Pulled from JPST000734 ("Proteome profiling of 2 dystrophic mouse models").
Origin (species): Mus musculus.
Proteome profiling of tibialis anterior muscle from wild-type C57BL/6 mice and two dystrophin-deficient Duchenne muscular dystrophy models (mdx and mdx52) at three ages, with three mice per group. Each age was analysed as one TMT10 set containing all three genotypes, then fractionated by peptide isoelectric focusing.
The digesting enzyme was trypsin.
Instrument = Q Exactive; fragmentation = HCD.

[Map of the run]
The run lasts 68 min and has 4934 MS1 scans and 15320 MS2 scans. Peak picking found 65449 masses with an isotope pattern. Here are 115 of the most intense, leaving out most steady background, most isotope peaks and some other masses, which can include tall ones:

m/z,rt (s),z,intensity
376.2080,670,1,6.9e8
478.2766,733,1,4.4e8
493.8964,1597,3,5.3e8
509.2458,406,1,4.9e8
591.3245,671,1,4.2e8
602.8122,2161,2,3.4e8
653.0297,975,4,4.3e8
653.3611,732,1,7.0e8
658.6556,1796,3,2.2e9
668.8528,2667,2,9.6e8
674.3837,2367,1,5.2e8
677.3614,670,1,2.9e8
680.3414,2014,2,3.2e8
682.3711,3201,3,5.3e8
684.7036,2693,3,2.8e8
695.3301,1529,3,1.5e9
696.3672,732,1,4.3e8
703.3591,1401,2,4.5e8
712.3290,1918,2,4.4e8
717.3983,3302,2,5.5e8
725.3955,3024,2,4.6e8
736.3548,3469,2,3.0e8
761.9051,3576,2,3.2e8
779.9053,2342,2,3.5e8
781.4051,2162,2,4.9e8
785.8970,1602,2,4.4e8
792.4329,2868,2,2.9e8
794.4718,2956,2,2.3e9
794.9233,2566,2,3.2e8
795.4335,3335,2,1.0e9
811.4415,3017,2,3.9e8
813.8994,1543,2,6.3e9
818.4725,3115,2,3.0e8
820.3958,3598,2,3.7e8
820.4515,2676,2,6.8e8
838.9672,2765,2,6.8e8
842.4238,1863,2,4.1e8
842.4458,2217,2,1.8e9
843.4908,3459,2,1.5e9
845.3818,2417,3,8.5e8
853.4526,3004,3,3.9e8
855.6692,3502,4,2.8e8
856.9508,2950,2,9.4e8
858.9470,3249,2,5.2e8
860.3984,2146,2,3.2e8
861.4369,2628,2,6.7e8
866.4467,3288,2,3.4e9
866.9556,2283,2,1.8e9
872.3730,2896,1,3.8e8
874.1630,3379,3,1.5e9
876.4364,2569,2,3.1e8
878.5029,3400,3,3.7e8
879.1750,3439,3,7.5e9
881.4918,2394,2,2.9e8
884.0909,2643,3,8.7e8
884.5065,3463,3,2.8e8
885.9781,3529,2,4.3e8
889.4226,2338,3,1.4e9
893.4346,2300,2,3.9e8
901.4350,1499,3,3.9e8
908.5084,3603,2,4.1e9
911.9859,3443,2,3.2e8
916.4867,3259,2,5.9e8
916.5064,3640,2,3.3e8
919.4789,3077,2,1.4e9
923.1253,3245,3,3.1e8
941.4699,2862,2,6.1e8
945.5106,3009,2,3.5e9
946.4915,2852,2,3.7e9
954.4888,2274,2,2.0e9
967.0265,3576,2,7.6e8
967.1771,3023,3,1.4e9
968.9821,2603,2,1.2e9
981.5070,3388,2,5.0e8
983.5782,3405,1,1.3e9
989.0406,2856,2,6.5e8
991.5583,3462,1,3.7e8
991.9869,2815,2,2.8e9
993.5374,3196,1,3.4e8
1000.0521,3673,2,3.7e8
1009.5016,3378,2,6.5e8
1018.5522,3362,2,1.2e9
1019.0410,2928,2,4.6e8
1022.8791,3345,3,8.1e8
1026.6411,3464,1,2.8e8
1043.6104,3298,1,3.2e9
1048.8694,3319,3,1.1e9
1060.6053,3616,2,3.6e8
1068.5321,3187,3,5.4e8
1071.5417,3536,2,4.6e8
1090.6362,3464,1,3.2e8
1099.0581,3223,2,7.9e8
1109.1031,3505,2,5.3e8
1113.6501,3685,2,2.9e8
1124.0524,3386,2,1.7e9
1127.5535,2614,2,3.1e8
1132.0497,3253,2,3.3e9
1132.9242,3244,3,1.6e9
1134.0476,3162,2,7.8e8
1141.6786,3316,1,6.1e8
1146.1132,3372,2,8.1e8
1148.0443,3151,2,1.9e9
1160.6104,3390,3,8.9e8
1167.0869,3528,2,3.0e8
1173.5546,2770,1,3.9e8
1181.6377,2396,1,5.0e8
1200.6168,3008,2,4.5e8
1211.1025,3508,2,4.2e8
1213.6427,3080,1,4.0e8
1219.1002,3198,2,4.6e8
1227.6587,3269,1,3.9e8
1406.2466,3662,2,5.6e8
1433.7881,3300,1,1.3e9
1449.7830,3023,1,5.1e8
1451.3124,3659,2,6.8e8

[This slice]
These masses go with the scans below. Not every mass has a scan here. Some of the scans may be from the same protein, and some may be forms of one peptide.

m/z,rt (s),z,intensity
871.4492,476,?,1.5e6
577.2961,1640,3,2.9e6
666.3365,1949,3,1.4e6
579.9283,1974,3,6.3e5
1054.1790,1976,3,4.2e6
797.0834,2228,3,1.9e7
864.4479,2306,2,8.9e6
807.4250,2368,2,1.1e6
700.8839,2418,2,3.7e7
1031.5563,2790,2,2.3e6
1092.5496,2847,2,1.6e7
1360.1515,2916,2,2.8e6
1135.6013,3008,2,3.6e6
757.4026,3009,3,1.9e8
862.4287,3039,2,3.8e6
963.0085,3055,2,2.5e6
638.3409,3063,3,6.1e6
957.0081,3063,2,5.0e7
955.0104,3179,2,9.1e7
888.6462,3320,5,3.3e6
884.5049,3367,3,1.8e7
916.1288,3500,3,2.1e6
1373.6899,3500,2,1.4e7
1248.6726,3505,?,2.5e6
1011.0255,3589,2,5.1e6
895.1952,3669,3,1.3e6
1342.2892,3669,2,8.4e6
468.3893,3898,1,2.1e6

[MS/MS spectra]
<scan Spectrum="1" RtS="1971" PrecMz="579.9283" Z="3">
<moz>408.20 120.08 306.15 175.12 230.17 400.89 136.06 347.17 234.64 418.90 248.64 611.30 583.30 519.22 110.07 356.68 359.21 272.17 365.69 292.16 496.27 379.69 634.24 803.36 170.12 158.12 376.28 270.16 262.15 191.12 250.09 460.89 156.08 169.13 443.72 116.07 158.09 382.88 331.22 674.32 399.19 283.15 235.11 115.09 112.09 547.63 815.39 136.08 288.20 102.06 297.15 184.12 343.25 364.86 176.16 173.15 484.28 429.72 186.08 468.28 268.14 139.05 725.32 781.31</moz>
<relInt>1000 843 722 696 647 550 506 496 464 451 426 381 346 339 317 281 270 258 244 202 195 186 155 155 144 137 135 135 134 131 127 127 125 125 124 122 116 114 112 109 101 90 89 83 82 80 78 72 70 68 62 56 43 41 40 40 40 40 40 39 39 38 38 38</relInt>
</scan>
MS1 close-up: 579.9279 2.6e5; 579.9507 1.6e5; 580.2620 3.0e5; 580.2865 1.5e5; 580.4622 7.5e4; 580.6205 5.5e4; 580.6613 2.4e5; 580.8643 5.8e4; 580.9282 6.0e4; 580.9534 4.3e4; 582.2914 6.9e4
Assigned peaks:
- 175.12: y1 +R
- 347.17: y3 +GD
- 519.22: y5 +GD
- 634.24: y6 +D
- 781.31: y7 +F
- 359.21: b1 +(+229.16)-E
- 496.27: b2 +H
- 248.64: b2^2
- 611.30: b3 +D
- 306.15: b3^2
- 379.69: b4^2 +F
- 815.39: b5 +G
- 408.20: b5^2
- 443.72: b6^2 +A
- 158.09: y1-NH3
- 297.15: b3-H2O^2
- 399.19: b5-H2O^2
- 331.22: a1
- 468.28: a2
- 583.30: a3
- 102.06: immonium E
- 110.07: immonium H
- 112.09: immonium R-NH3
- 120.08: immonium F
- 230.17: tag ion
Suggested sequence: (+229.16)-EHDFGAAFDGDGDR - very strong

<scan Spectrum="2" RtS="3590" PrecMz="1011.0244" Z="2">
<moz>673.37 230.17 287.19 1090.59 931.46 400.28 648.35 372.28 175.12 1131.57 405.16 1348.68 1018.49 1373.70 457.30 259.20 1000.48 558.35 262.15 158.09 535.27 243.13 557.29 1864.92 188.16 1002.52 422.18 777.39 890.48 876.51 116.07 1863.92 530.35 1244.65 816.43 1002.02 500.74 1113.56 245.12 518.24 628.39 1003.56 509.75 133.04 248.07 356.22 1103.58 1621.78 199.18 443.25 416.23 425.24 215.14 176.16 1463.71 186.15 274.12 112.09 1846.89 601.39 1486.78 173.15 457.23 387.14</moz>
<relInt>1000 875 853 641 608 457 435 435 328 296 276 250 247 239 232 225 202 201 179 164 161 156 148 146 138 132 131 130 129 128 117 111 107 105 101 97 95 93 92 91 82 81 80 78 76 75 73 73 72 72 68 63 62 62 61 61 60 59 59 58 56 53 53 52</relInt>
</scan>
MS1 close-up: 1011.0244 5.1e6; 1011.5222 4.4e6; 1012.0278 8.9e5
Assigned peaks:
- 175.12: y1 +R
- 262.15: y2 +S
- 422.18: y3 +C(+57.02)
- 535.27: y4 +I
- 648.35: y5 +I
- 777.39: y6 +E
- 890.48: y7 +I
- 1003.56: y8 +L
- 1090.59: y9 +S
- 1348.68: y11 +E(+14.02)D
- 1463.71: y12 +D
- 1621.78: y14 +GT
- 287.19: b1 +(+229.16)-G
- 400.28: b2 +L
- 457.30: b3 +G
- 558.35: b4 +T
- 673.37: b5 +D
- 816.43: b6 +E(+14.02)
- 931.46: b7 +D
- 1018.49: b8 +S
- 1131.57: b9 +L
- 1244.65: b10 +I
- 1373.70: b11 +E
- 1486.78: b12 +I
- 158.09: y1-NH3
- 245.12: y2-NH3
- 405.16: y3-NH3
- 518.24: y4-NH3
- 1000.48: b8-H2O
- 1113.56: b9-H2O
- 259.20: a1
- 372.28: a2
- 530.35: a4
- 1103.58: a9
- 1002.02: p-H2O^2
- 215.14: internal-IE-CO
- 243.13: internal-IE
- 248.07: internal-C(+57.02)S
- 274.12: internal-IC(+57.02)
- 356.22: internal-LIE
- 443.25: internal-SLIE
- 112.09: immonium R-NH3
- 133.04: immonium C(cam)
- 230.17: tag ion
- 1002.52: p-H2O^2+i
Suggested sequence: (+229.16)-GLGTDE(+14.02)DSLIEIIC(+57.02)SR - strong

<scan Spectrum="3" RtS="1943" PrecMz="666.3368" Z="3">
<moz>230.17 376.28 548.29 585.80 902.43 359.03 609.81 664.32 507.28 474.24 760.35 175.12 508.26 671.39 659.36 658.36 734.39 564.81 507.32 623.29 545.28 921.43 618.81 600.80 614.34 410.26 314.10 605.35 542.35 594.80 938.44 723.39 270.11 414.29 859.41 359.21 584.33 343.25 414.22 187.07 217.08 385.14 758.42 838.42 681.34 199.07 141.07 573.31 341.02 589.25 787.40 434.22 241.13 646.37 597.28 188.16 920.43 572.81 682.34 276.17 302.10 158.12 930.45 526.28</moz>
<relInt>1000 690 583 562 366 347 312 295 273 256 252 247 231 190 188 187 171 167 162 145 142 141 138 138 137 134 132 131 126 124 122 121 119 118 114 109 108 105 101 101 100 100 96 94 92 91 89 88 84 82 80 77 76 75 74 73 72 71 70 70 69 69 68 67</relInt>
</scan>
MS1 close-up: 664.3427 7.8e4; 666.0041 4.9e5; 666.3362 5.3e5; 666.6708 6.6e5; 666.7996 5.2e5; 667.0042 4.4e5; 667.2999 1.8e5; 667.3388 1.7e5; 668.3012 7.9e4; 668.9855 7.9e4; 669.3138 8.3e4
Assigned peaks:
- 376.28: y1 +K(+229.16)
- 507.32: y2 +M
- 723.39: y4 +SE
- 838.42: y5 +D
- 548.29: y7^2 +TR
- 359.21: b1 +(+229.16)-E
- 474.24: b2 +D
- 545.28: b3 +A
- 658.36: b4 +L
- 787.40: b5 +E
- 902.43: b6 +D
- 230.17: tag ion
Suggested sequence: (+229.16)-EDALEDTRDSEMK(+229.16) - very strong

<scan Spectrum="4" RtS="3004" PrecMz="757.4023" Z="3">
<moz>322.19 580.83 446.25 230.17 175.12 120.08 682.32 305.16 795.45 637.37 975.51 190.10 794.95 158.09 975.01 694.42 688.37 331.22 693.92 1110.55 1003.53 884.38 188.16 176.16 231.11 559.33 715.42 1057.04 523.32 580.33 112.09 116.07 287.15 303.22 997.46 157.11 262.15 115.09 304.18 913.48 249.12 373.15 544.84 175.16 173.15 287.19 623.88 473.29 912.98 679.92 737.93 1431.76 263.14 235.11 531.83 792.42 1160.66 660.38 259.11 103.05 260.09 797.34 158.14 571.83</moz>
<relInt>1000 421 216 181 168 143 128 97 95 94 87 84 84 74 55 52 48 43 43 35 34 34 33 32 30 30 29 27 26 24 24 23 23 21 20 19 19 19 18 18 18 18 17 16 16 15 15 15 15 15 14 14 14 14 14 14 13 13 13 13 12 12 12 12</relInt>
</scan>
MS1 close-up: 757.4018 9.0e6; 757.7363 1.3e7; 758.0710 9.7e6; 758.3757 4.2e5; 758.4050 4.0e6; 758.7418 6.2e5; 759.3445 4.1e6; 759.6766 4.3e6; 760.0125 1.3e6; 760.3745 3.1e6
Assigned peaks:
- 175.12: y1 +R
- 322.19: y2 +F
- 682.32: y6
- 797.34: y7 +D
- 884.38: y8 +S
- 997.46: y9 +I
- 1110.55: y10 +I
- 912.98: y14^2
- 331.22: b1 +(+229.16)-T
- 446.25: b2 +D
- 559.33: b3 +L
- 688.37: b4 +E
- 523.32: b5^2 +K(+229.16)
- 1160.66: b6 +D
- 580.83: b6^2
- 637.37: b7^2 +I
- 693.92: b8^2 +I
- 794.95: b10^2 +SD
- 975.01: b14^2
- 157.11: y1-H2O
- 158.09: y1-NH3
- 304.18: y2-H2O
- 305.16: y2-NH3
- 571.83: b6-H2O^2
- 303.22: a1
- 660.38: a4
- 260.09: internal-SGD
- 473.29: internal-K(+229.16)D
- 715.42: internal-DLEK(+229.16)
- 112.09: immonium R-NH3
- 120.08: immonium F
- 230.17: tag ion
- 694.42: b8^2+i
- 795.45: b10^2+i
- 913.48: y14^2+i
- 975.51: b14^2+i
Suggested sequence: (+229.16)-TDLEK(+229.16)DIISDTSGDFR - very strong

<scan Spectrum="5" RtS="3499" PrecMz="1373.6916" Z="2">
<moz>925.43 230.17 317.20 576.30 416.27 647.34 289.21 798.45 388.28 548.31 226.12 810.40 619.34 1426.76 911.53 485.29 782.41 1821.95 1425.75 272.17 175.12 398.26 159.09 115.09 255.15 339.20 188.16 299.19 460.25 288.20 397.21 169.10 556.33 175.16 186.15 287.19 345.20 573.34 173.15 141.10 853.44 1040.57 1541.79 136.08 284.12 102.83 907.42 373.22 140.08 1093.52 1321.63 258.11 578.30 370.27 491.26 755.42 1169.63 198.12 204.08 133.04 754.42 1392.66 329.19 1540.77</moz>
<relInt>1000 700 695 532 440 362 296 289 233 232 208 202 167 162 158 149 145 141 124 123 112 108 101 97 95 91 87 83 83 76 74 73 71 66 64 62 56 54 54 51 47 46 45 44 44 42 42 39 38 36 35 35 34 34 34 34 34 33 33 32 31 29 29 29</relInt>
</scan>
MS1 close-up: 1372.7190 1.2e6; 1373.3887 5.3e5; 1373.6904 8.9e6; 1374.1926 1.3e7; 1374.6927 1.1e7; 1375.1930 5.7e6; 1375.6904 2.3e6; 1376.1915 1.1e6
Assigned peaks:
- 175.12: y1 +R
- 272.17: y2 +P
- 373.22: y3 +T
- 460.25: y4 +S
- 573.34: y5 +L
- 798.45: y7 +PQ
- 911.53: y8 +L
- 1040.57: y9 +E
- 1425.75: y12 +AWQ
- 1540.77: y13 +D
- 1821.95: y16 +PAL
- 317.20: b1 +(+229.16)-S
- 416.27: b2 +V
- 576.30: b3 +C(+57.02)
- 647.34: b4 +A
- 810.40: b5 +Y
- 925.43: b6 +D
- 1093.52: b8 +PA
- 1321.63: b10 +LD
- 1392.66: b11 +A
- 255.15: y2-NH3
- 398.26: b2-H2O
- 907.42: b6-H2O
- 289.21: a1
- 388.28: a2
- 548.31: a3
- 619.34: a4
- 782.41: a5
- 141.10: internal-PA-CO
- 169.10: internal-PA
- 198.12: internal-PQ-CO
- 226.12: internal-PQ
- 258.11: internal-QE
- 284.12: internal-DPA
- 339.20: internal-LPQ
- 397.21: internal-DPAL
- 133.04: immonium C(cam)
- 136.08: immonium Y
- 159.09: immonium W
- 230.17: tag ion
- 1426.76: y12+i
Suggested sequence: (+229.16)-SVC(+57.02)AYDPALDAWQELPQLSTPR - very strong

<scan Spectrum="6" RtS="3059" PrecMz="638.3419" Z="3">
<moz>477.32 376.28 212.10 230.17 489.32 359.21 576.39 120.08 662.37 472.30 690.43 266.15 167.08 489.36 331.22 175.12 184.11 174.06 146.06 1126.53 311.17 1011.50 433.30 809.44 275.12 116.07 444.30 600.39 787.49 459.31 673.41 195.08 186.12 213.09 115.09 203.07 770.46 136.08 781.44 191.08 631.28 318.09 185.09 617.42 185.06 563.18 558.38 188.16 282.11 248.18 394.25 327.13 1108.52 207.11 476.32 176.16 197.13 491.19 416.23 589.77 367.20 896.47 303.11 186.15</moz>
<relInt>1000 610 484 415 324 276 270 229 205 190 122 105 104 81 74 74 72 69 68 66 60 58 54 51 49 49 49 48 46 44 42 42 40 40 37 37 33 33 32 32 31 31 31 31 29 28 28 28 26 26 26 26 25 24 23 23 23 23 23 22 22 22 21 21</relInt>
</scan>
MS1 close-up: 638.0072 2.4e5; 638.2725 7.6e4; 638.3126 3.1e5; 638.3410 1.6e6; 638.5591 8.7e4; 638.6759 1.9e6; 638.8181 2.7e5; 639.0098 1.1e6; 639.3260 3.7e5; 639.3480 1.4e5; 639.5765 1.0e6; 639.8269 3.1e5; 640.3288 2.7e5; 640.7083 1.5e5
Assigned peaks:
- 376.28: y1 +K(+229.16)
- 477.32: y2 +T
- 576.39: y3 +V
- 690.43: y4 +N
- 787.49: y5 +P
- 394.25: y5^2
- 359.21: b1 +(+229.16)-E
- 472.30: b2 +L
- 662.37: b3 +W(+3.99)
- 809.44: b4 +F
- 896.47: b5 +S
- 1011.50: b6 +D
- 1126.53: b7 +D
- 459.31: y2-H2O
- 558.38: y3-H2O
- 673.41: y4-NH3
- 770.46: y5-NH3
- 1108.52: b7-H2O
- 331.22: a1
- 444.30: a2
- 781.44: a4
- 184.11: internal-PN-CO
- 185.06: internal-SD-H2O
- 185.09: internal-DP-CO
- 203.07: internal-SD
- 212.10: internal-PN
- 213.09: internal-DP
- 311.17: internal-PNV
- 318.09: internal-SDD
- 327.13: internal-DPN
- 120.08: immonium F
- 230.17: tag ion
Suggested sequence: (+229.16)-ELW(+3.99)FSDDPNVTK(+229.16) - strong

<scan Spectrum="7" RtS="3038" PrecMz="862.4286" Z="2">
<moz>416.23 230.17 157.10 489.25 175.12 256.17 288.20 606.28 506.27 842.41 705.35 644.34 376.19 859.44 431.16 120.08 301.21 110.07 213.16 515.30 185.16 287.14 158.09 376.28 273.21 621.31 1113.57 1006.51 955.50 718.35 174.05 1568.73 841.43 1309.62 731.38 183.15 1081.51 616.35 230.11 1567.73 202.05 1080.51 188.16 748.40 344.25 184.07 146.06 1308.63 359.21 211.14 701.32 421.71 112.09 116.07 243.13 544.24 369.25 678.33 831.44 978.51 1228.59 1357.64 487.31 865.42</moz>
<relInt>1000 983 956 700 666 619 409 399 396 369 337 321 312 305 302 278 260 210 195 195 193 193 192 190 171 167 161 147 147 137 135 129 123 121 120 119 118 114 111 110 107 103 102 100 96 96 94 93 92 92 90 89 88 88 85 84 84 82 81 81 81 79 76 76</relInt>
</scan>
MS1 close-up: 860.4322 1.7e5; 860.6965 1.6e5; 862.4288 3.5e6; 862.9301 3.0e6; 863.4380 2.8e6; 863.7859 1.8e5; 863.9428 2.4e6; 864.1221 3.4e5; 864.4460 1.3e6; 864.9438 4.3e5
Assigned peaks:
- 175.12: y1 +R
- 288.20: y2 +I
- 506.27: y3 +W(+31.99)
- 718.35: y5 +PD
- 865.42: y6 +F
- 1080.51: y8 +SQ
- 1308.63: y10 +VE
- 301.21: b1 +(+229.16)-A
- 416.23: b2 +D
- 515.30: b3 +V
- 644.34: b4 +E
- 731.38: b5 +S
- 859.44: b6 +Q
- 1006.51: b7 +F
- 158.09: y1-NH3
- 489.25: y3-NH3
- 701.32: y5-NH3
- 841.43: b6-H2O
- 842.41: b6-NH3
- 273.21: a1
- 487.31: a3
- 616.35: a4
- 831.44: a6
- 978.51: a7
- 431.16: internal-PDW(+31.99)
- 544.24: internal-PDW(+31.99)I
- 112.09: immonium R-NH3
- 120.08: immonium F
- 230.17: tag ion
- 1081.51: y8+i
- 1309.62: y10+i
Suggested sequence: (+229.16)-ADVESQFPDW(+31.99)IR - strong

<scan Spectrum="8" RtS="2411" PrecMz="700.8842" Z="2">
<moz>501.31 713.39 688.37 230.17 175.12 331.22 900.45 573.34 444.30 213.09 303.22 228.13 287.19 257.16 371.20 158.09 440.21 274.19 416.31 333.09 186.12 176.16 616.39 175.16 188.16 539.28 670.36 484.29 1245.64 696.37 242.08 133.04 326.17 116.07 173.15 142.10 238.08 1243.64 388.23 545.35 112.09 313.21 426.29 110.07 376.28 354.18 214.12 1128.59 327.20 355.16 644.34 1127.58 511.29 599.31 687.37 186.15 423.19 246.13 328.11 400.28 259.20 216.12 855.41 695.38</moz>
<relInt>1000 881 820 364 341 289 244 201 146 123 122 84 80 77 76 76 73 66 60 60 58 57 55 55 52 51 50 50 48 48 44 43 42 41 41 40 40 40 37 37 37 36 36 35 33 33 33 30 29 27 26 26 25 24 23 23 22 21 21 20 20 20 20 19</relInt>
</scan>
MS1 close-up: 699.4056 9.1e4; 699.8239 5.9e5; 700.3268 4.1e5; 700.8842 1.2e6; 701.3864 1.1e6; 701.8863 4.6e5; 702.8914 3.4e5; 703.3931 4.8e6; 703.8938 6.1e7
Assigned peaks:
- 175.12: y1 +R
- 274.19: y2 +V
- 388.23: y3 +N
- 501.31: y4 +L
- 713.39: y6 +PD
- 331.22: b1 +(+229.16)-T
- 444.30: b2 +L
- 573.34: b3 +E
- 688.37: b4 +D
- 900.45: b6 +PD
- 1127.58: b8 +LN
- 158.09: y1-NH3
- 257.16: y2-NH3
- 371.20: y3-NH3
- 484.29: y4-NH3
- 599.31: y5-NH3
- 695.38: y6-H2O
- 696.37: y6-NH3
- 426.29: b2-H2O
- 670.36: b4-H2O
- 303.22: a1
- 416.31: a2
- 545.35: a3
- 186.12: internal-NV-CO
- 213.09: internal-DP
- 214.12: internal-NV
- 228.13: internal-LN
- 326.17: internal-PDL
- 327.20: internal-LNV
- 328.11: internal-DPD
- 440.21: internal-PDLN
- 539.28: internal-PDLNV
- 112.09: immonium R-NH3
- 230.17: tag ion
- 1128.59: b8+i
Suggested sequence: (+229.16)-TLEDPDLNVR - very strong

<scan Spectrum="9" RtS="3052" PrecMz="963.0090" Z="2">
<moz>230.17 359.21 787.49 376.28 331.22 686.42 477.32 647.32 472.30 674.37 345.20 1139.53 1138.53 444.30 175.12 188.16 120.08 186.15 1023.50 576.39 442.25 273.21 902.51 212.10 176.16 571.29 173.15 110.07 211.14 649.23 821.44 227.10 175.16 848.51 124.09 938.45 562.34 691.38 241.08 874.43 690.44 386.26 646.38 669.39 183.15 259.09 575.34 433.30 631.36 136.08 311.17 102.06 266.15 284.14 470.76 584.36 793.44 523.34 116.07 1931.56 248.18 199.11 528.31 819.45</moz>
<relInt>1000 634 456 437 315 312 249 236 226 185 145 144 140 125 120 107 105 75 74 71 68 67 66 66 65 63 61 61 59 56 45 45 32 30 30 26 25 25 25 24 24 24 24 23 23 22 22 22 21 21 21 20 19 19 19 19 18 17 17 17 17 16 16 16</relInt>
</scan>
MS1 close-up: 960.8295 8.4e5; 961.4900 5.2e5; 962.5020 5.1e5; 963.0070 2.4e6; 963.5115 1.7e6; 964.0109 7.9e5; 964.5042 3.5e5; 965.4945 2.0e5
Relative to scan 6, this peptide measures about 12.00 Da heavier. The peaks in common include scan 6's b1, b2, y1, y2, y3, y4 and y5. Moved by the same mass: that scan's b3 to 674.37, b4 to 821.44, b6 to 1023.50, b7 to 1138.53.
Assigned peaks:
- 376.28: y1 +K(+229.16)
- 477.32: y2 +T
- 576.39: y3 +V
- 690.44: y4 +N
- 787.49: y5 +P
- 902.51: y6 +D
- 359.21: b1 +(+229.16)-E
- 472.30: b2 +L
- 674.37: b3 +W(+15.99)
- 821.44: b4 +F
- 1023.50: b6 +SD
- 1138.53: b7 +D
- 331.22: a1
- 444.30: a2
- 646.38: a3
- 793.44: a4
- 212.10: internal-PN
- 311.17: internal-PNV
- 102.06: immonium E
- 120.08: immonium F
- 230.17: tag ion
- 1139.53: b7+i
Suggested sequence: (+229.16)-ELW(+15.99)FSDDPNVTK(+229.16) - strong

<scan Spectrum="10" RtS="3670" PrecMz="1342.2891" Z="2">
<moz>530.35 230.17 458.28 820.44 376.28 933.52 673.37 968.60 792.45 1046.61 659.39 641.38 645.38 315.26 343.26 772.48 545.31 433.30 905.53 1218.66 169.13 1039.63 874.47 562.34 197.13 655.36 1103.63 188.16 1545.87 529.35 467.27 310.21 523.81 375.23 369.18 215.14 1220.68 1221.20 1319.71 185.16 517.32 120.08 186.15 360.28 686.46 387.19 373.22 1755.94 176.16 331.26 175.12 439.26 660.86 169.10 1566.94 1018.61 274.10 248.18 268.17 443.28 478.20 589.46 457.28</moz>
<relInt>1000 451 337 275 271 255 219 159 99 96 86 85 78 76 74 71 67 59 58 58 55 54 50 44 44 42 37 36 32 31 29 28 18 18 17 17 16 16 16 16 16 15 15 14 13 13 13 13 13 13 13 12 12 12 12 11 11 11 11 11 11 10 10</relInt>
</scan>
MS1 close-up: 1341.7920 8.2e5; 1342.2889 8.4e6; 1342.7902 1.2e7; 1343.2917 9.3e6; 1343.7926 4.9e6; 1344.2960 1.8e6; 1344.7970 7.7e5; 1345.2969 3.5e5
Assigned peaks:
- 376.28: y1 +K(+229.16)
- 433.30: y2 +G
- 530.35: y3 +P
- 659.39: y4 +E
- 772.48: y5 +L
- 968.60: y7 +PV
- 1039.63: y8 +A
- 343.26: b1 +(+229.16)-I
- 458.28: b2 +D
- 545.31: b3 +S
- 673.37: b4 +Q
- 820.44: b5 +F
- 933.52: b6 +L
- 1046.61: b7 +I
- 1103.63: b8 +G
- 1218.66: b9 +D
- 1319.71: b10 +T
- 1545.87: b12 +LL
- 641.38: y4-H2O
- 655.36: b4-H2O
- 315.26: a1
- 517.32: a3
- 645.38: a4
- 792.45: a5
- 905.53: a6
- 1018.61: a7
- 169.10: internal-AP
- 169.13: internal-PV-CO
- 197.13: internal-PV
- 215.14: internal-TL
- 268.17: internal-VAP
- 274.10: internal-GDT
- 310.21: internal-PVL
- 387.19: internal-IGDT
- 439.26: internal-PVLE
- 478.20: internal-DSQF
- 120.08: immonium F
- 230.17: tag ion
Suggested sequence: (+229.16)-IDSQFLIGDTLLVAPVLEPGK(+229.16) - very strong

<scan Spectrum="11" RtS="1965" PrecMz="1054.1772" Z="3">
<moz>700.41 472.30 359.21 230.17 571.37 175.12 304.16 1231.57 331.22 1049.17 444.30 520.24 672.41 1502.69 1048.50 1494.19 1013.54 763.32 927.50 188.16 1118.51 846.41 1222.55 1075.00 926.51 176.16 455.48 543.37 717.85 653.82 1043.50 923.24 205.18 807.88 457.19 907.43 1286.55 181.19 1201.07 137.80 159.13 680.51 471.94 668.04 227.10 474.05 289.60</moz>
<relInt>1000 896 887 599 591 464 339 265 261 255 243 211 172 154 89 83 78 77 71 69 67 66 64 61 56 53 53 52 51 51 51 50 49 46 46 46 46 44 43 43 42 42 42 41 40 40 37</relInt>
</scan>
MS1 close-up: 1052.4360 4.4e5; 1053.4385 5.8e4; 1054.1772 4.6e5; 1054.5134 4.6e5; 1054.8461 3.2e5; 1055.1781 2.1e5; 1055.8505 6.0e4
Assigned peaks:
- 175.12: y1 +R
- 304.16: y2 +E
- 520.24: y4 +SE
- 763.32: y6 +NE
- 653.82: y9^2 +GK(+229.16)E
- 717.85: y10^2 +Q
- 846.41: y12^2 +QE
- 359.21: b1 +(+229.16)-E
- 472.30: b2 +L
- 571.37: b3 +V
- 700.41: b4 +E
- 926.51: b6 +PE
- 1013.54: b7 +S
- 1222.55: y19-NH3^2
- 331.22: a1
- 444.30: a2
- 543.37: a3
- 672.41: a4
- 1048.50: p-NH3^3
- 227.10: internal-EP
- 457.19: internal-PTEE
- 230.17: tag ion
Suggested sequence: (+229.16)-ELVEPESPTEEQEQGK(+229.16)ENESEER - very strong

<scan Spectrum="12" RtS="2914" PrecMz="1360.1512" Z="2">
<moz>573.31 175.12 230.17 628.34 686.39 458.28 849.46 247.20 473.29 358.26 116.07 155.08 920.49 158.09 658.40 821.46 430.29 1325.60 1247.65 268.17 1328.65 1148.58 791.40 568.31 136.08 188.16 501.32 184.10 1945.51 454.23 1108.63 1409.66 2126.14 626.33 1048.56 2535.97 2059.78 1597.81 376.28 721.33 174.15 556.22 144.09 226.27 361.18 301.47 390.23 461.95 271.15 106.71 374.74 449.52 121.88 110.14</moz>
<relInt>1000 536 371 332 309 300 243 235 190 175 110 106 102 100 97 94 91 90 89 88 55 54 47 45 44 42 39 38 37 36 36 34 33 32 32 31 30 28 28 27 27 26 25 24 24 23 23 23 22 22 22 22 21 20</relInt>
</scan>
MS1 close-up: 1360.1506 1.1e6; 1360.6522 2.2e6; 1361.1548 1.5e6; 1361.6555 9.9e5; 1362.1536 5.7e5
Assigned peaks:
- 175.12: y1 +R
- 361.18: y3 +AD
- 628.34: y6 +PGI
- 791.40: y7 +Y
- 1325.60: y13
- 458.28: b1 +(+229.16)-K(+100.02)
- 573.31: b2 +D
- 686.39: b3 +L
- 849.46: b4 +Y
- 920.49: b5 +A
- 1148.58: b7 +NN
- 1247.65: b8 +V
- 158.09: y1-NH3
- 430.29: a1
- 658.40: a3
- 821.46: a4
- 155.08: internal-PG
- 268.17: internal-PGI
- 454.23: internal-PGIAD
- 136.08: immonium Y
- 230.17: tag ion
Suggested sequence: (+229.16)-K(+100.02)DLYANNVM(+15.99)SGGTTMYPGIADR - strong; or (+229.16)-K(+100.02)DLYANNVMSGGTTM(+15.99)YPGIADR - very weak
The doubt is over which residue is modified.

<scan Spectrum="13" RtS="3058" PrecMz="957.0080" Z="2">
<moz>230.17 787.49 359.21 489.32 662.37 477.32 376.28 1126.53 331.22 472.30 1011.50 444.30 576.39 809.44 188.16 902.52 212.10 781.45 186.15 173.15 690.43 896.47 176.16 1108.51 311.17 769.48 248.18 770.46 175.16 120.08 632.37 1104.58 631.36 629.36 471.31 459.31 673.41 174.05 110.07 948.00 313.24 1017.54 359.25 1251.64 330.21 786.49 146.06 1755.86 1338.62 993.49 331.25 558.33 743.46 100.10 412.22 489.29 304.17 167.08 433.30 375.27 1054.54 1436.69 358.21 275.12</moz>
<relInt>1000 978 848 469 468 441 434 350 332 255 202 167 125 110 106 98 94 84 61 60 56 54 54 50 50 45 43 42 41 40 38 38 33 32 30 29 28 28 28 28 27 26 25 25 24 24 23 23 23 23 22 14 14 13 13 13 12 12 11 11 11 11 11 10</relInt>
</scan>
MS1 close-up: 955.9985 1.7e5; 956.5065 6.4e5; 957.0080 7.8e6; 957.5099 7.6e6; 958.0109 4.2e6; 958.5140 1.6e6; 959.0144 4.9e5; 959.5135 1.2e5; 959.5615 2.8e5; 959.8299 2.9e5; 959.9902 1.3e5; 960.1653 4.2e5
The same neutral mass as scan 6, in a different charge state and at about the same time. Recurring here: scan 6's b5, b6, b7, y1, y2, y3, y4 and y5.
Assigned peaks:
- 376.28: y1 +K(+229.16)
- 477.32: y2 +T
- 576.39: y3 +V
- 690.43: y4 +N
- 787.49: y5 +P
- 902.52: y6 +D
- 1017.54: y7 +D
- 1104.58: y8 +S
- 1251.64: y9 +F
- 359.21: b1 +(+229.16)-E
- 472.30: b2 +L
- 662.37: b3 +W(+3.99)
- 809.44: b4 +F
- 896.47: b5 +S
- 1011.50: b6 +D
- 1126.53: b7 +D
- 1436.69: b10 +PNV
- 359.25: y1-NH3
- 459.31: y2-H2O
- 673.41: y4-NH3
- 769.48: y5-H2O
- 770.46: y5-NH3
- 993.49: b6-H2O
- 1108.51: b7-H2O
- 331.22: a1
- 444.30: a2
- 781.45: a4
- 948.00: p-H2O^2
- 212.10: internal-PN
- 304.17: internal-LW(+3.99)
- 311.17: internal-PNV
- 412.22: internal-PNVT
- 120.08: immonium F
- 230.17: tag ion
Suggested sequence: (+229.16)-ELW(+3.99)FSDDPNVTK(+229.16) - strong

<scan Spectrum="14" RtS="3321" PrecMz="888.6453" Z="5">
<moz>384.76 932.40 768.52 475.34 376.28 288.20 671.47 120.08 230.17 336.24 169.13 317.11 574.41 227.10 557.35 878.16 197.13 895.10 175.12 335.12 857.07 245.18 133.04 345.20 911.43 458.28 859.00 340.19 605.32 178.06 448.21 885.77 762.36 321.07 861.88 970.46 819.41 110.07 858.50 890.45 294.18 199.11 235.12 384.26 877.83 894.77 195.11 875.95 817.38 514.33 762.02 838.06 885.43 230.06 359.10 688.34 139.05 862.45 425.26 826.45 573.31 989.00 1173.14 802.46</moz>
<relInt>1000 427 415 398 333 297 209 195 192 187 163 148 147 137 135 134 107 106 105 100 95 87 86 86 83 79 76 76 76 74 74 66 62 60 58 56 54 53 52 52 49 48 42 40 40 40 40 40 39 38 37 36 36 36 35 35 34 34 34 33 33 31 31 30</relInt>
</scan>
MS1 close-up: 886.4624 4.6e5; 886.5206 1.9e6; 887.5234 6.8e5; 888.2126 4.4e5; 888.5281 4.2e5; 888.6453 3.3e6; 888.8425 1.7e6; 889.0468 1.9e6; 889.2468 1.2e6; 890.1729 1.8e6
Assigned peaks:
- 376.28: y1 +K(+229.16)
- 475.34: y2 +V
- 574.41: y3 +V
- 671.47: y4 +P
- 336.24: y4^2
- 768.52: y5 +P
- 384.76: y5^2
- 688.34: b4
- 817.38: b5 +E
- 932.40: b6 +D
- 861.88: b13^2
- 911.43: b14^2 +V
- 762.02: b18^3
- 838.06: b20^3 +LD
- 857.07: b21^3 +G
- 894.77: b22^3 +L
- 169.13: internal-VP-CO
- 195.11: internal-PP
- 197.13: internal-VP
- 199.11: internal-PE-CO
- 227.10: internal-PE
- 235.12: internal-PH
- 294.18: internal-PPV
- 321.07: internal-C(+57.02)C(+57.02)
- 340.19: internal-LPE
- 605.32: internal-PHRVN(+0.98)
- 110.07: immonium H
- 133.04: immonium C(cam)
- 230.17: tag ion
- 762.36: b18^3+i
- 895.10: b22^3+i
Suggested sequence: (+229.16)-EEAEEDPHRVN(+0.98)GEVPHLDLDGLPEIIC(+57.02)C(+57.02)SEPPVVK(+229.16) isolated at M+1 - strong

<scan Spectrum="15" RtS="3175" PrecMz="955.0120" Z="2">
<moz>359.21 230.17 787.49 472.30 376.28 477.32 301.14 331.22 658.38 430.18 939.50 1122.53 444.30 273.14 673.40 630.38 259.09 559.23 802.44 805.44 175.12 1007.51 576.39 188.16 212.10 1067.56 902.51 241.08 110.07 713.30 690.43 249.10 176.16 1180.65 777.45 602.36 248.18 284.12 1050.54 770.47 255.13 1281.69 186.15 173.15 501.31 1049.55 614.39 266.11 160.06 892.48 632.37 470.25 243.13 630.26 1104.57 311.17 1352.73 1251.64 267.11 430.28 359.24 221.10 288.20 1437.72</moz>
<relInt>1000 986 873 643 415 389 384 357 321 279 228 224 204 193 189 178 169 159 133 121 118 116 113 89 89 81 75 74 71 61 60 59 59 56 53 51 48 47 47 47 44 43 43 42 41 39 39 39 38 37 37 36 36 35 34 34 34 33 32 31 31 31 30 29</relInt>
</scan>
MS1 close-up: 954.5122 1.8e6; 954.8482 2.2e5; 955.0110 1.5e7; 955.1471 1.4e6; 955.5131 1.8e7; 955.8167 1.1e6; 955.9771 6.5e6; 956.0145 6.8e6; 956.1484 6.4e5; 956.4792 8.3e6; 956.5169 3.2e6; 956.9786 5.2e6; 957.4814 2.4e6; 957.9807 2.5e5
Relative to scan 13, this peptide measures about 3.99 Da lighter. The peaks in common include that scan's y1, y2, y3, y4, y5, y6, y8 and y9. Moved by the same mass: that scan's b3 to 658.38, b4 to 805.44, b5 to 892.48, b6 to 1007.51, b7 to 1122.53.
Assigned peaks:
- 376.28: y1 +K(+229.16)
- 477.32: y2 +T
- 576.39: y3 +V
- 690.43: y4 +N
- 787.49: y5 +P
- 902.51: y6 +D
- 1104.57: y8 +SD
- 1251.64: y9 +F
- 1437.72: y10 +W
- 359.21: b1 +(+229.16)-E
- 472.30: b2 +L
- 658.38: b3 +W
- 805.44: b4 +F
- 892.48: b5 +S
- 1007.51: b6 +D
- 1122.53: b7 +D
- 770.47: y5-NH3
- 331.22: a1
- 444.30: a2
- 630.38: a3
- 777.45: a4
- 212.10: internal-PN
- 311.17: internal-PNV
- 230.17: tag ion
Suggested sequence: (+229.16)-ELWFSDDPNVTK(+229.16) - very strong

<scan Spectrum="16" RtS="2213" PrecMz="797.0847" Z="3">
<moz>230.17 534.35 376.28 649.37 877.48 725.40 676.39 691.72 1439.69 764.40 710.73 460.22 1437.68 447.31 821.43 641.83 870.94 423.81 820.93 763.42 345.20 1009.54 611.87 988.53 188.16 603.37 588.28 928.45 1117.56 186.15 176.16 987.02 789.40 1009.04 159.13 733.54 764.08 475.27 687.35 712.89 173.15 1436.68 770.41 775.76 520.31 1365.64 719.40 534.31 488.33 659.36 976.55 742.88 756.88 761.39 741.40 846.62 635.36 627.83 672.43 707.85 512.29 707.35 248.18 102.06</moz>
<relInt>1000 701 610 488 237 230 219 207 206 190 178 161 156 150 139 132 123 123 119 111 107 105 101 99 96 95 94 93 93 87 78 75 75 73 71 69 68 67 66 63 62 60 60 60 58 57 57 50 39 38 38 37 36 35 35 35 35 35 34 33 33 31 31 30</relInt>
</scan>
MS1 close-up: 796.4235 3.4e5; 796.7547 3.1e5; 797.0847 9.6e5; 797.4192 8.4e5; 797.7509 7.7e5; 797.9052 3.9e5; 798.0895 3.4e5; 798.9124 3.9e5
Assigned peaks:
- 376.28: y1 +K(+229.16)
- 447.31: y2 +A
- 534.35: y3 +S
- 649.37: y4 +D
- 764.40: y5 +D
- 877.48: y6 +L
- 976.55: y7 +V
- 761.39: y11^2
- 345.20: b1 +(+229.16)-D
- 641.83: b8^2
- 707.35: b9^2 +M
- 756.88: b10^2 +V
- 870.94: b12^2 +LD
- 928.45: b13^2 +D
- 102.06: immonium E
- 230.17: tag ion
- 707.85: b9^2+i
Suggested sequence: (+229.16)-DTPPK(+100.02)REEMVLDDSAK(+229.16) - strong

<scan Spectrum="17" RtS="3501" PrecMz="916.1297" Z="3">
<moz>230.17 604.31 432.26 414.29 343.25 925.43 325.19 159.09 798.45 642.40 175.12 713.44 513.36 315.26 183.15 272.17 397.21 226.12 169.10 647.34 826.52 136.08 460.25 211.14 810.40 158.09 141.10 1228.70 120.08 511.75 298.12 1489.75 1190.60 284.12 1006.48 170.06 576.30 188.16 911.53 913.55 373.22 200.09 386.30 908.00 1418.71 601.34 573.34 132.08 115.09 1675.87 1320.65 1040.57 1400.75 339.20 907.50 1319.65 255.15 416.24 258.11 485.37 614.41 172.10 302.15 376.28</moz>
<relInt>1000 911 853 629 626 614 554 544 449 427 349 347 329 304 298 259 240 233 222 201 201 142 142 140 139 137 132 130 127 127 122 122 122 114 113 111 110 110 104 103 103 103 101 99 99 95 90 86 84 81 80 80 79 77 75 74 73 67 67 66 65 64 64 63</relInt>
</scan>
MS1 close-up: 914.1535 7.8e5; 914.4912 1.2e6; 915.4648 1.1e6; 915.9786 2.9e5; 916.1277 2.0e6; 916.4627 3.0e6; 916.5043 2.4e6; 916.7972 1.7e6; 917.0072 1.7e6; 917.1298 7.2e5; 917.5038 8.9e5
The same neutral mass as scan 5, at another charge and at about the same time. The peaks in common include that scan's y1, y2, y3, y4, y5, y7, y8 and y9.
Assigned peaks:
- 175.12: y1 +R
- 272.17: y2 +P
- 373.22: y3 +T
- 460.25: y4 +S
- 573.34: y5 +L
- 798.45: y7 +PQ
- 911.53: y8 +L
- 1040.57: y9 +E
- 576.30: b3 +(+229.16)-SVC(+57.02)
- 647.34: b4 +A
- 810.40: b5 +Y
- 925.43: b6 +D
- 158.09: y1-NH3
- 255.15: y2-NH3
- 284.12: internal-DPA
- 339.20: internal-LPQ
- 397.21: internal-DPAL
- 136.08: immonium Y
- 159.09: immonium W
- 230.17: tag ion
Suggested sequence: (+229.16)-SVC(+57.02)AYDPALDAWQELPQLSTPR - very strong

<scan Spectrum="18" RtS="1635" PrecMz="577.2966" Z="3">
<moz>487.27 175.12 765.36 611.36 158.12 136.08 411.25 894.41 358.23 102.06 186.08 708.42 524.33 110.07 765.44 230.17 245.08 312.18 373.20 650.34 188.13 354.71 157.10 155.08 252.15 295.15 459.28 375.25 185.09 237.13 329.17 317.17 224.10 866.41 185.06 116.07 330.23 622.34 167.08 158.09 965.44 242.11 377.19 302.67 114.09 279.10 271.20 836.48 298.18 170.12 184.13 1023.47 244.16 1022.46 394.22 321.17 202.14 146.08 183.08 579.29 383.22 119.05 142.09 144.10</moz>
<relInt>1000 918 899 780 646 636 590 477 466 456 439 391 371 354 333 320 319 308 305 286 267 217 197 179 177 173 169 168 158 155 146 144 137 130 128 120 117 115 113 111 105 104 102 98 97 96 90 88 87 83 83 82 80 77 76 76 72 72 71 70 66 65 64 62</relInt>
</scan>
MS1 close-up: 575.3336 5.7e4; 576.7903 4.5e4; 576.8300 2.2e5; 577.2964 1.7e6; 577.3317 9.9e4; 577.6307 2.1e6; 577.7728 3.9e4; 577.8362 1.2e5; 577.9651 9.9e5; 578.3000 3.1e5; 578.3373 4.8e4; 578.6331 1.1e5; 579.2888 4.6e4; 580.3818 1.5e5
Assigned peaks:
- 175.12: y1 +R
- 312.18: y2 +H
- 411.25: y3 +V
- 524.33: y4 +I
- 611.36: y5 +S
- 708.42: y6 +P
- 354.71: y6^2
- 765.44: y7 +G
- 383.22: y7^2
- 836.48: y8 +A
- 358.23: b1 +(+229.16)-Q
- 487.27: b2 +E
- 650.34: b3 +Y
- 765.36: b4 +D
- 894.41: b5 +E
- 965.44: b6 +A
- 1022.46: b7 +G
- 158.09: y1-NH3
- 295.15: y2-NH3
- 394.22: y3-NH3
- 330.23: a1
- 459.28: a2
- 622.34: a3
- 866.41: a5
- 155.08: internal-GP
- 157.10: internal-PS-CO
- 167.08: internal-PS-H2O
- 185.09: internal-PS
- 224.10: internal-GPS-H2O
- 237.13: internal-VH
- 242.11: internal-GPS
- 245.08: internal-DE
- 279.10: internal-YD
- 298.18: internal-PSI
- 102.06: immonium E
- 110.07: immonium H
- 136.08: immonium Y
- 230.17: tag ion
- 1023.47: b7+i
Suggested sequence: (+229.16)-QEYDEAGPSIVHR - very strong

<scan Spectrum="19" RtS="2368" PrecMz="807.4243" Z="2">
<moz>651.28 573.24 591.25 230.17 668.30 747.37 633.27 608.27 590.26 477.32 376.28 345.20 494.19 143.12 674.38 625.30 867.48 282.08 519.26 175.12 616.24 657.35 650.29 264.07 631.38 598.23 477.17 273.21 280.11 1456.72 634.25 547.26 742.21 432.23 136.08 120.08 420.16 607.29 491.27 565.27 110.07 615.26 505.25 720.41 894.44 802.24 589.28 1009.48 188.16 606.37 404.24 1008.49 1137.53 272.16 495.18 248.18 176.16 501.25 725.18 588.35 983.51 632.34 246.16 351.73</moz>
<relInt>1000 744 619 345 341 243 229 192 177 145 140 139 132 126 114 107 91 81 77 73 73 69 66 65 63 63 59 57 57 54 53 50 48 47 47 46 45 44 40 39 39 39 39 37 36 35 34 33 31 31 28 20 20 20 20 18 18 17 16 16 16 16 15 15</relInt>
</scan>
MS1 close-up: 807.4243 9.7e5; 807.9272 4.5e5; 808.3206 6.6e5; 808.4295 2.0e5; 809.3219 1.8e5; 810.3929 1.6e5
Assigned peaks:
- 376.28: y1 +K(+229.16)
- 477.32: y2 +T
- 606.37: y3 +E
- 720.41: y4 +N
- 867.48: y5 +F
- 345.20: b1 +(+229.16)-D
- 432.23: b2 +S
- 519.26: b3 +S
- 632.34: b4 +L
- 747.37: b5 +D
- 894.44: b6 +F
- 1008.49: b7 +N
- 1137.53: b8 +E
- 588.35: y3-H2O
- 501.25: b3-H2O
- 404.24: a2
- 491.27: a3
- 120.08: immonium F
- 230.17: tag ion
Suggested sequence: (+229.16)-DSSLDFNETK(+229.16) - very strong

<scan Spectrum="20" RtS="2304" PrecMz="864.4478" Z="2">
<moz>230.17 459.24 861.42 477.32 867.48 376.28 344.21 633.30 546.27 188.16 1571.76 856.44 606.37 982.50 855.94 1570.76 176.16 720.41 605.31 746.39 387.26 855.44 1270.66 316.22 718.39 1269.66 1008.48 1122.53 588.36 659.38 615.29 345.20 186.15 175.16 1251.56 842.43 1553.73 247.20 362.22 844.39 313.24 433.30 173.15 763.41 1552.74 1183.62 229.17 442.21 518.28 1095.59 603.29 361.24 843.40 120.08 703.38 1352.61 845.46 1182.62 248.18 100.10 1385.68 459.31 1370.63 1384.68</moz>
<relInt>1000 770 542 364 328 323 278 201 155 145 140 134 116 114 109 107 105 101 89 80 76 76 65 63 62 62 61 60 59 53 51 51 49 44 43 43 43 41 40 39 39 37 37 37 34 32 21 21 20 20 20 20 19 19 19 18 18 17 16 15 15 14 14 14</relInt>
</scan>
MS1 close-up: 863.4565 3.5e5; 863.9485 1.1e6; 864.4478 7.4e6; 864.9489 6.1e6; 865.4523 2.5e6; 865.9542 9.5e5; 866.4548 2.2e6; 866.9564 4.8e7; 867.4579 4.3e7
Relative to scan 19, the neutral mass is about 114.05 Da heavier. Shared peaks include that scan's y1, y2, y3, y4 and y5. Shifted by that mass: scan 19's b1 to 459.24 (b2 here), b2 to 546.27 (b3 here), b3 to 633.30 (b4 here), b4 to 746.39 (b5 here), b5 to 861.42 (b6 here).
Assigned peaks:
- 376.28: y1 +K(+229.16)
- 477.32: y2 +T
- 606.37: y3 +E
- 720.41: y4 +N
- 867.48: y5 +F
- 982.50: y6 +D
- 1095.59: y7 +L
- 1182.62: y8 +S
- 1269.66: y9 +S
- 1384.68: y10 +D
- 344.21: b1 +(+229.16)-N
- 459.24: b2 +D
- 546.27: b3 +S
- 633.30: b4 +S
- 746.39: b5 +L
- 861.42: b6 +D
- 1008.48: b7 +F
- 1122.53: b8 +N
- 1251.56: b9 +E
- 1352.61: b10 +T
- 459.31: y2-H2O
- 588.36: y3-H2O
- 703.38: y4-NH3
- 442.21: b2-NH3
- 615.29: b4-H2O
- 843.40: b6-H2O
- 844.39: b6-NH3
- 316.22: a1
- 518.28: a3
- 605.31: a4
- 718.39: a5
- 855.44: p-H2O^2
- 855.94: p-NH3^2
- 120.08: immonium F
- 230.17: tag ion
- 856.44: p-NH3^2+i
- 1270.66: y9+i
- 1385.68: y10+i
Suggested sequence: (+229.16)-NDSSLDFNETK(+229.16) - very strong

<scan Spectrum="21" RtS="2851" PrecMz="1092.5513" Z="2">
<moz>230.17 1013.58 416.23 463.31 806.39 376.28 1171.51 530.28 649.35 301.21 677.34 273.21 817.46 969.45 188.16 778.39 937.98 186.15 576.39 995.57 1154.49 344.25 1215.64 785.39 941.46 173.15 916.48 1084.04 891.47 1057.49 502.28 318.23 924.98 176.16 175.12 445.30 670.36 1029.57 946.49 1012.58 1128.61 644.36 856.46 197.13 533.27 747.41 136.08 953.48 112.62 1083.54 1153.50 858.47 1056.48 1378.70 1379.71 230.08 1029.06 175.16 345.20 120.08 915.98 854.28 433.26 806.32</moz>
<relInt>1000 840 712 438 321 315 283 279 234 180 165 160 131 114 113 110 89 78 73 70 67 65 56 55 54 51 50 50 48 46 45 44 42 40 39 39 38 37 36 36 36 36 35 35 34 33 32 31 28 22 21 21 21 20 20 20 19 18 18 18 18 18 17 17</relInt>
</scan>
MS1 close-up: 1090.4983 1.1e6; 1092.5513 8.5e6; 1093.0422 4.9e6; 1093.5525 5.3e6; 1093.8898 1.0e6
Assigned peaks:
- 376.28: y1 +K(+229.16)
- 463.31: y2 +S
- 576.39: y3 +I
- 817.46: y6 +D(-18.01)GS
- 1013.58: y8 +PV
- 1128.61: y9 +D
- 1215.64: y10 +S
- 1378.70: y11 +Y
- 301.21: b1 +(+229.16)-A
- 416.23: b2 +D
- 530.28: b3 +N
- 677.34: b4 +F
- 806.39: b5 +E
- 969.45: b6 +Y
- 1056.48: b7 +S
- 1171.51: b8 +D
- 445.30: y2-H2O
- 995.57: y8-H2O
- 1153.50: b8-H2O
- 1154.49: b8-NH3
- 273.21: a1
- 502.28: a3
- 649.35: a4
- 778.39: a5
- 941.46: a6
- 1083.54: p-H2O^2
- 1084.04: p-NH3^2
- 197.13: internal-PV
- 230.08: internal-DN
- 120.08: immonium F
- 136.08: immonium Y
- 230.17: tag ion
- 1379.71: y11+i
Suggested sequence: (+229.16)-ADNFEYSDPVD(-18.01)GSISK(+229.16) - weak; or (+229.16)-ADNFEYSDPVDGS(-18.01)ISK(+229.16) - very weak
The doubt is over which residue is modified.

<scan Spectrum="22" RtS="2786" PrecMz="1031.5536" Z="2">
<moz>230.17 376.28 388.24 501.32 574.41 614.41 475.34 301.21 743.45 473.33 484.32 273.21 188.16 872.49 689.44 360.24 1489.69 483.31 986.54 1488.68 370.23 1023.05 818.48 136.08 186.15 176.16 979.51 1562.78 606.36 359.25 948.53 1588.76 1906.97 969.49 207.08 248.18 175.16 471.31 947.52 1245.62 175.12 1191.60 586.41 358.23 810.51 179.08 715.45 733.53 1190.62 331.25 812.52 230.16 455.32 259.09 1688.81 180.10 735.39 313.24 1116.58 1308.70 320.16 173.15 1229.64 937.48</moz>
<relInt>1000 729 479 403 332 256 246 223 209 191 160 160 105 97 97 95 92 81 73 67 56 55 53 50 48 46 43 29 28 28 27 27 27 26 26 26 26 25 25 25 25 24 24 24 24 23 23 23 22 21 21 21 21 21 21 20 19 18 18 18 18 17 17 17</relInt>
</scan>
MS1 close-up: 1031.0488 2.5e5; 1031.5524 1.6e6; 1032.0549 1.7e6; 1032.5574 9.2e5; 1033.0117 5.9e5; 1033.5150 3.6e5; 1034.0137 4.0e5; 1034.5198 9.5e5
Assigned peaks:
- 376.28: y1 +K(+229.16)
- 475.34: y2 +V
- 574.41: y3 +V
- 689.44: y4 +D
- 818.48: y5 +E
- 947.52: y6 +E
- 1190.62: y8 +NE
- 301.21: b1 +(+229.16)-A
- 388.24: b2 +S
- 501.32: b3 +I
- 614.41: b4 +L
- 743.45: b5 +E
- 872.49: b6 +E
- 986.54: b7 +N
- 1488.68: b11
- 359.25: y1-NH3
- 370.23: b2-H2O
- 483.31: b3-H2O
- 273.21: a1
- 360.24: a2
- 473.33: a3
- 586.41: a4
- 715.45: a5
- 1023.05: p-NH3^2
- 259.09: internal-EE
- 230.17: tag ion
- 948.53: y6+i
- 1489.69: b11+i
Suggested sequence: (+229.16)-ASILEENEEEDVVK(+229.16) - very strong

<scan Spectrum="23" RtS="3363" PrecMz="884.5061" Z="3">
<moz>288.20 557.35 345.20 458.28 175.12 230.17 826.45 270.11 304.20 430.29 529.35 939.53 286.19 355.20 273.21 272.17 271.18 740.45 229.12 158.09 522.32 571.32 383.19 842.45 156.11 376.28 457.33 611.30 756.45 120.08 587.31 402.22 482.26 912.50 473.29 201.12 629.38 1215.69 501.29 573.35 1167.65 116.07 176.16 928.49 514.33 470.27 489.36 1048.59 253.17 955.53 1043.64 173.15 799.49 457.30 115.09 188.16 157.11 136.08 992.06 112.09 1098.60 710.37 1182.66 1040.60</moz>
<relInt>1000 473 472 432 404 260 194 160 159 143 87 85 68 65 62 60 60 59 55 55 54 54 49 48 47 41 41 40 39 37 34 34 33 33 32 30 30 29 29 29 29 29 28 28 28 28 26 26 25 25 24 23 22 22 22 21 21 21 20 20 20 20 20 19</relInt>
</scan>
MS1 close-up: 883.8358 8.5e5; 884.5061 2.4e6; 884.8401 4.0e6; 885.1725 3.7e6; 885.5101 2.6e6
Assigned peaks:
- 175.12: y1 +R
- 288.20: y2 +I
- 587.31: y5 +P(+15.99)AD
- 1043.64: y7 +K(+229.16)V
- 522.32: y7^2
- 1215.69: y9 +GD
- 345.20: b1 +(+229.16)-D
- 458.28: b2 +I
- 557.35: b3 +V
- 826.45: b6 +PGD
- 939.53: b7 +I
- 1167.65: b9 +VE
- 1182.66: b19^2
- 157.11: y1-H2O
- 158.09: y1-NH3
- 271.18: y2-NH3
- 571.32: y8-NH3^2
- 430.29: a2
- 529.35: a3
- 201.12: internal-DI-CO
- 229.12: internal-DI
- 270.11: internal-PGD
- 383.19: internal-PGDI
- 457.33: internal-K(+229.16)V
- 473.29: internal-DK(+229.16)
- 482.26: internal-PGDIV
- 611.30: internal-PGDIVE
- 629.38: internal-VGDK(+229.16)
- 112.09: immonium R-NH3
- 230.17: tag ion
Suggested sequence: (+229.16)-DIVPGDIVEVAVGDK(+229.16)VP(+15.99)ADIR - weak; or (+229.16)-DIVPGDIVEVAVGDK(+229.16)VP(+15.99)ADLR - very weak
Mass alone cannot separate the I and L versions.

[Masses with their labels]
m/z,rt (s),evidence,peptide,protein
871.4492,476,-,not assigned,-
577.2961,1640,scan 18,(+229.16)-QEYDEAGPSIVHR,Acta1 (or a close relative)
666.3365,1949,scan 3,(+229.16)-EDALEDTRDSEMK(+229.16),Clu
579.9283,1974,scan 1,(+229.16)-EHDFGAAFDGDGDR,Pgm1
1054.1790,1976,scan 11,(+229.16)-ELVEPESPTEEQEQGK(+229.16)ENESEER,Smtnl1
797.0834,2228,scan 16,(+229.16)-DTPPK(+100.02)REEMVLDDSAK(+229.16),Atp2a1
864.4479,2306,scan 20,(+229.16)-NDSSLDFNETK(+229.16),Atp2a1
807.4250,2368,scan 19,(+229.16)-DSSLDFNETK(+229.16),Atp2a1
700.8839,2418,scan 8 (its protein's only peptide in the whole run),(+229.16)-TLEDPDLNVR,Cand1 (rests on one peptide)
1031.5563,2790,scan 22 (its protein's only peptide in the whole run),(+229.16)-ASILEENEEEDVVK(+229.16),Gcc2 (rests on one peptide)
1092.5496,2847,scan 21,(+229.16)-ADNFEYSDPVD(-18.01)GSISK(+229.16) (site uncertain),Pgm1
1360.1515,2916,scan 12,(+229.16)-K(+100.02)DLYANNVM(+15.99)SGGTTMYPGIADR (site uncertain),Acta1
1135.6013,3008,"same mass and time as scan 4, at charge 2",(+229.16)-TDLEK(+229.16)DIISDTSGDFR,Anxa2
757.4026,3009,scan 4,(+229.16)-TDLEK(+229.16)DIISDTSGDFR,Anxa2
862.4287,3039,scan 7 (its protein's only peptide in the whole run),(+229.16)-ADVESQFPDW(+31.99)IR,Sun2 (rests on one peptide)
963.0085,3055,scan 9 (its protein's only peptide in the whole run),(+229.16)-ELW(+15.99)FSDDPNVTK(+229.16),Aifm1 (rests on one peptide)
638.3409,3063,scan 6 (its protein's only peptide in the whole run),(+229.16)-ELW(+3.99)FSDDPNVTK(+229.16),Aifm1 (rests on one peptide)
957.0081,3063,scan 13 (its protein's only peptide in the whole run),(+229.16)-ELW(+3.99)FSDDPNVTK(+229.16),Aifm1 (rests on one peptide)
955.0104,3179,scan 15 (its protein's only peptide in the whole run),(+229.16)-ELWFSDDPNVTK(+229.16),Aifm1 (rests on one peptide)
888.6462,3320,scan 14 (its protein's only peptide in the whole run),(+229.16)-EEAEEDPHRVN(+0.98)GEVPHLDLDGLPEIIC(+57.02)C(+57.02)SEPPVVK(+229.16) isolated at M+1,Epb41l2 (rests on one peptide)
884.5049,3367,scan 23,(+229.16)-DIVPGDIVEVAVGDK(+229.16)VP(+15.99)ADIR (uncertain),"Atp2a1 (or a close relative), if the peptide is right"
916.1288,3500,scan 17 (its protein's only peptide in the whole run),(+229.16)-SVC(+57.02)AYDPALDAWQELPQLSTPR,Klhl31 (rests on one peptide)
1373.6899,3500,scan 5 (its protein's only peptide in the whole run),(+229.16)-SVC(+57.02)AYDPALDAWQELPQLSTPR,Klhl31 (rests on one peptide)
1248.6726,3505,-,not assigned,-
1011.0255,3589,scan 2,(+229.16)-GLGTDE(+14.02)DSLIEIIC(+57.02)SR,Anxa2
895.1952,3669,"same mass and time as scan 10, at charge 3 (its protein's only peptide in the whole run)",(+229.16)-IDSQFLIGDTLLVAPVLEPGK(+229.16),Myorg (rests on one peptide)
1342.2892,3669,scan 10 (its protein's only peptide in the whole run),(+229.16)-IDSQFLIGDTLLVAPVLEPGK(+229.16),Myorg (rests on one peptide)
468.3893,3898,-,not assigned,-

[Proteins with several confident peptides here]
- Scans 1 and 21: 2 peptides of Phosphoglucomutase-1 (Pgm1, Q9D0F9). These scans cover residues 280-293 and 471-486 of its 562 residues.
- Scans 2 and 4: 2 peptides of Annexin A2 (Anxa2, P07356). These scans cover residues 120-135 and 153-168 of its 339 residues.
- Scans 12 and 18: 2 peptides of Actin, alpha skeletal muscle (Acta1, P68134). These scans cover residues 293-314 and 362-374 of its 377 residues. 1 of the peptides could also come from a close relative.
- Scans 16, 19 and 20: 3 peptides of Sarcoplasmic/endoplasmic reticulum calcium ATPase 1 (Atp2a1, Q8R429). These scans cover residues 421-431 and 568-583 of its 994 residues. Scan 23 may belong here too.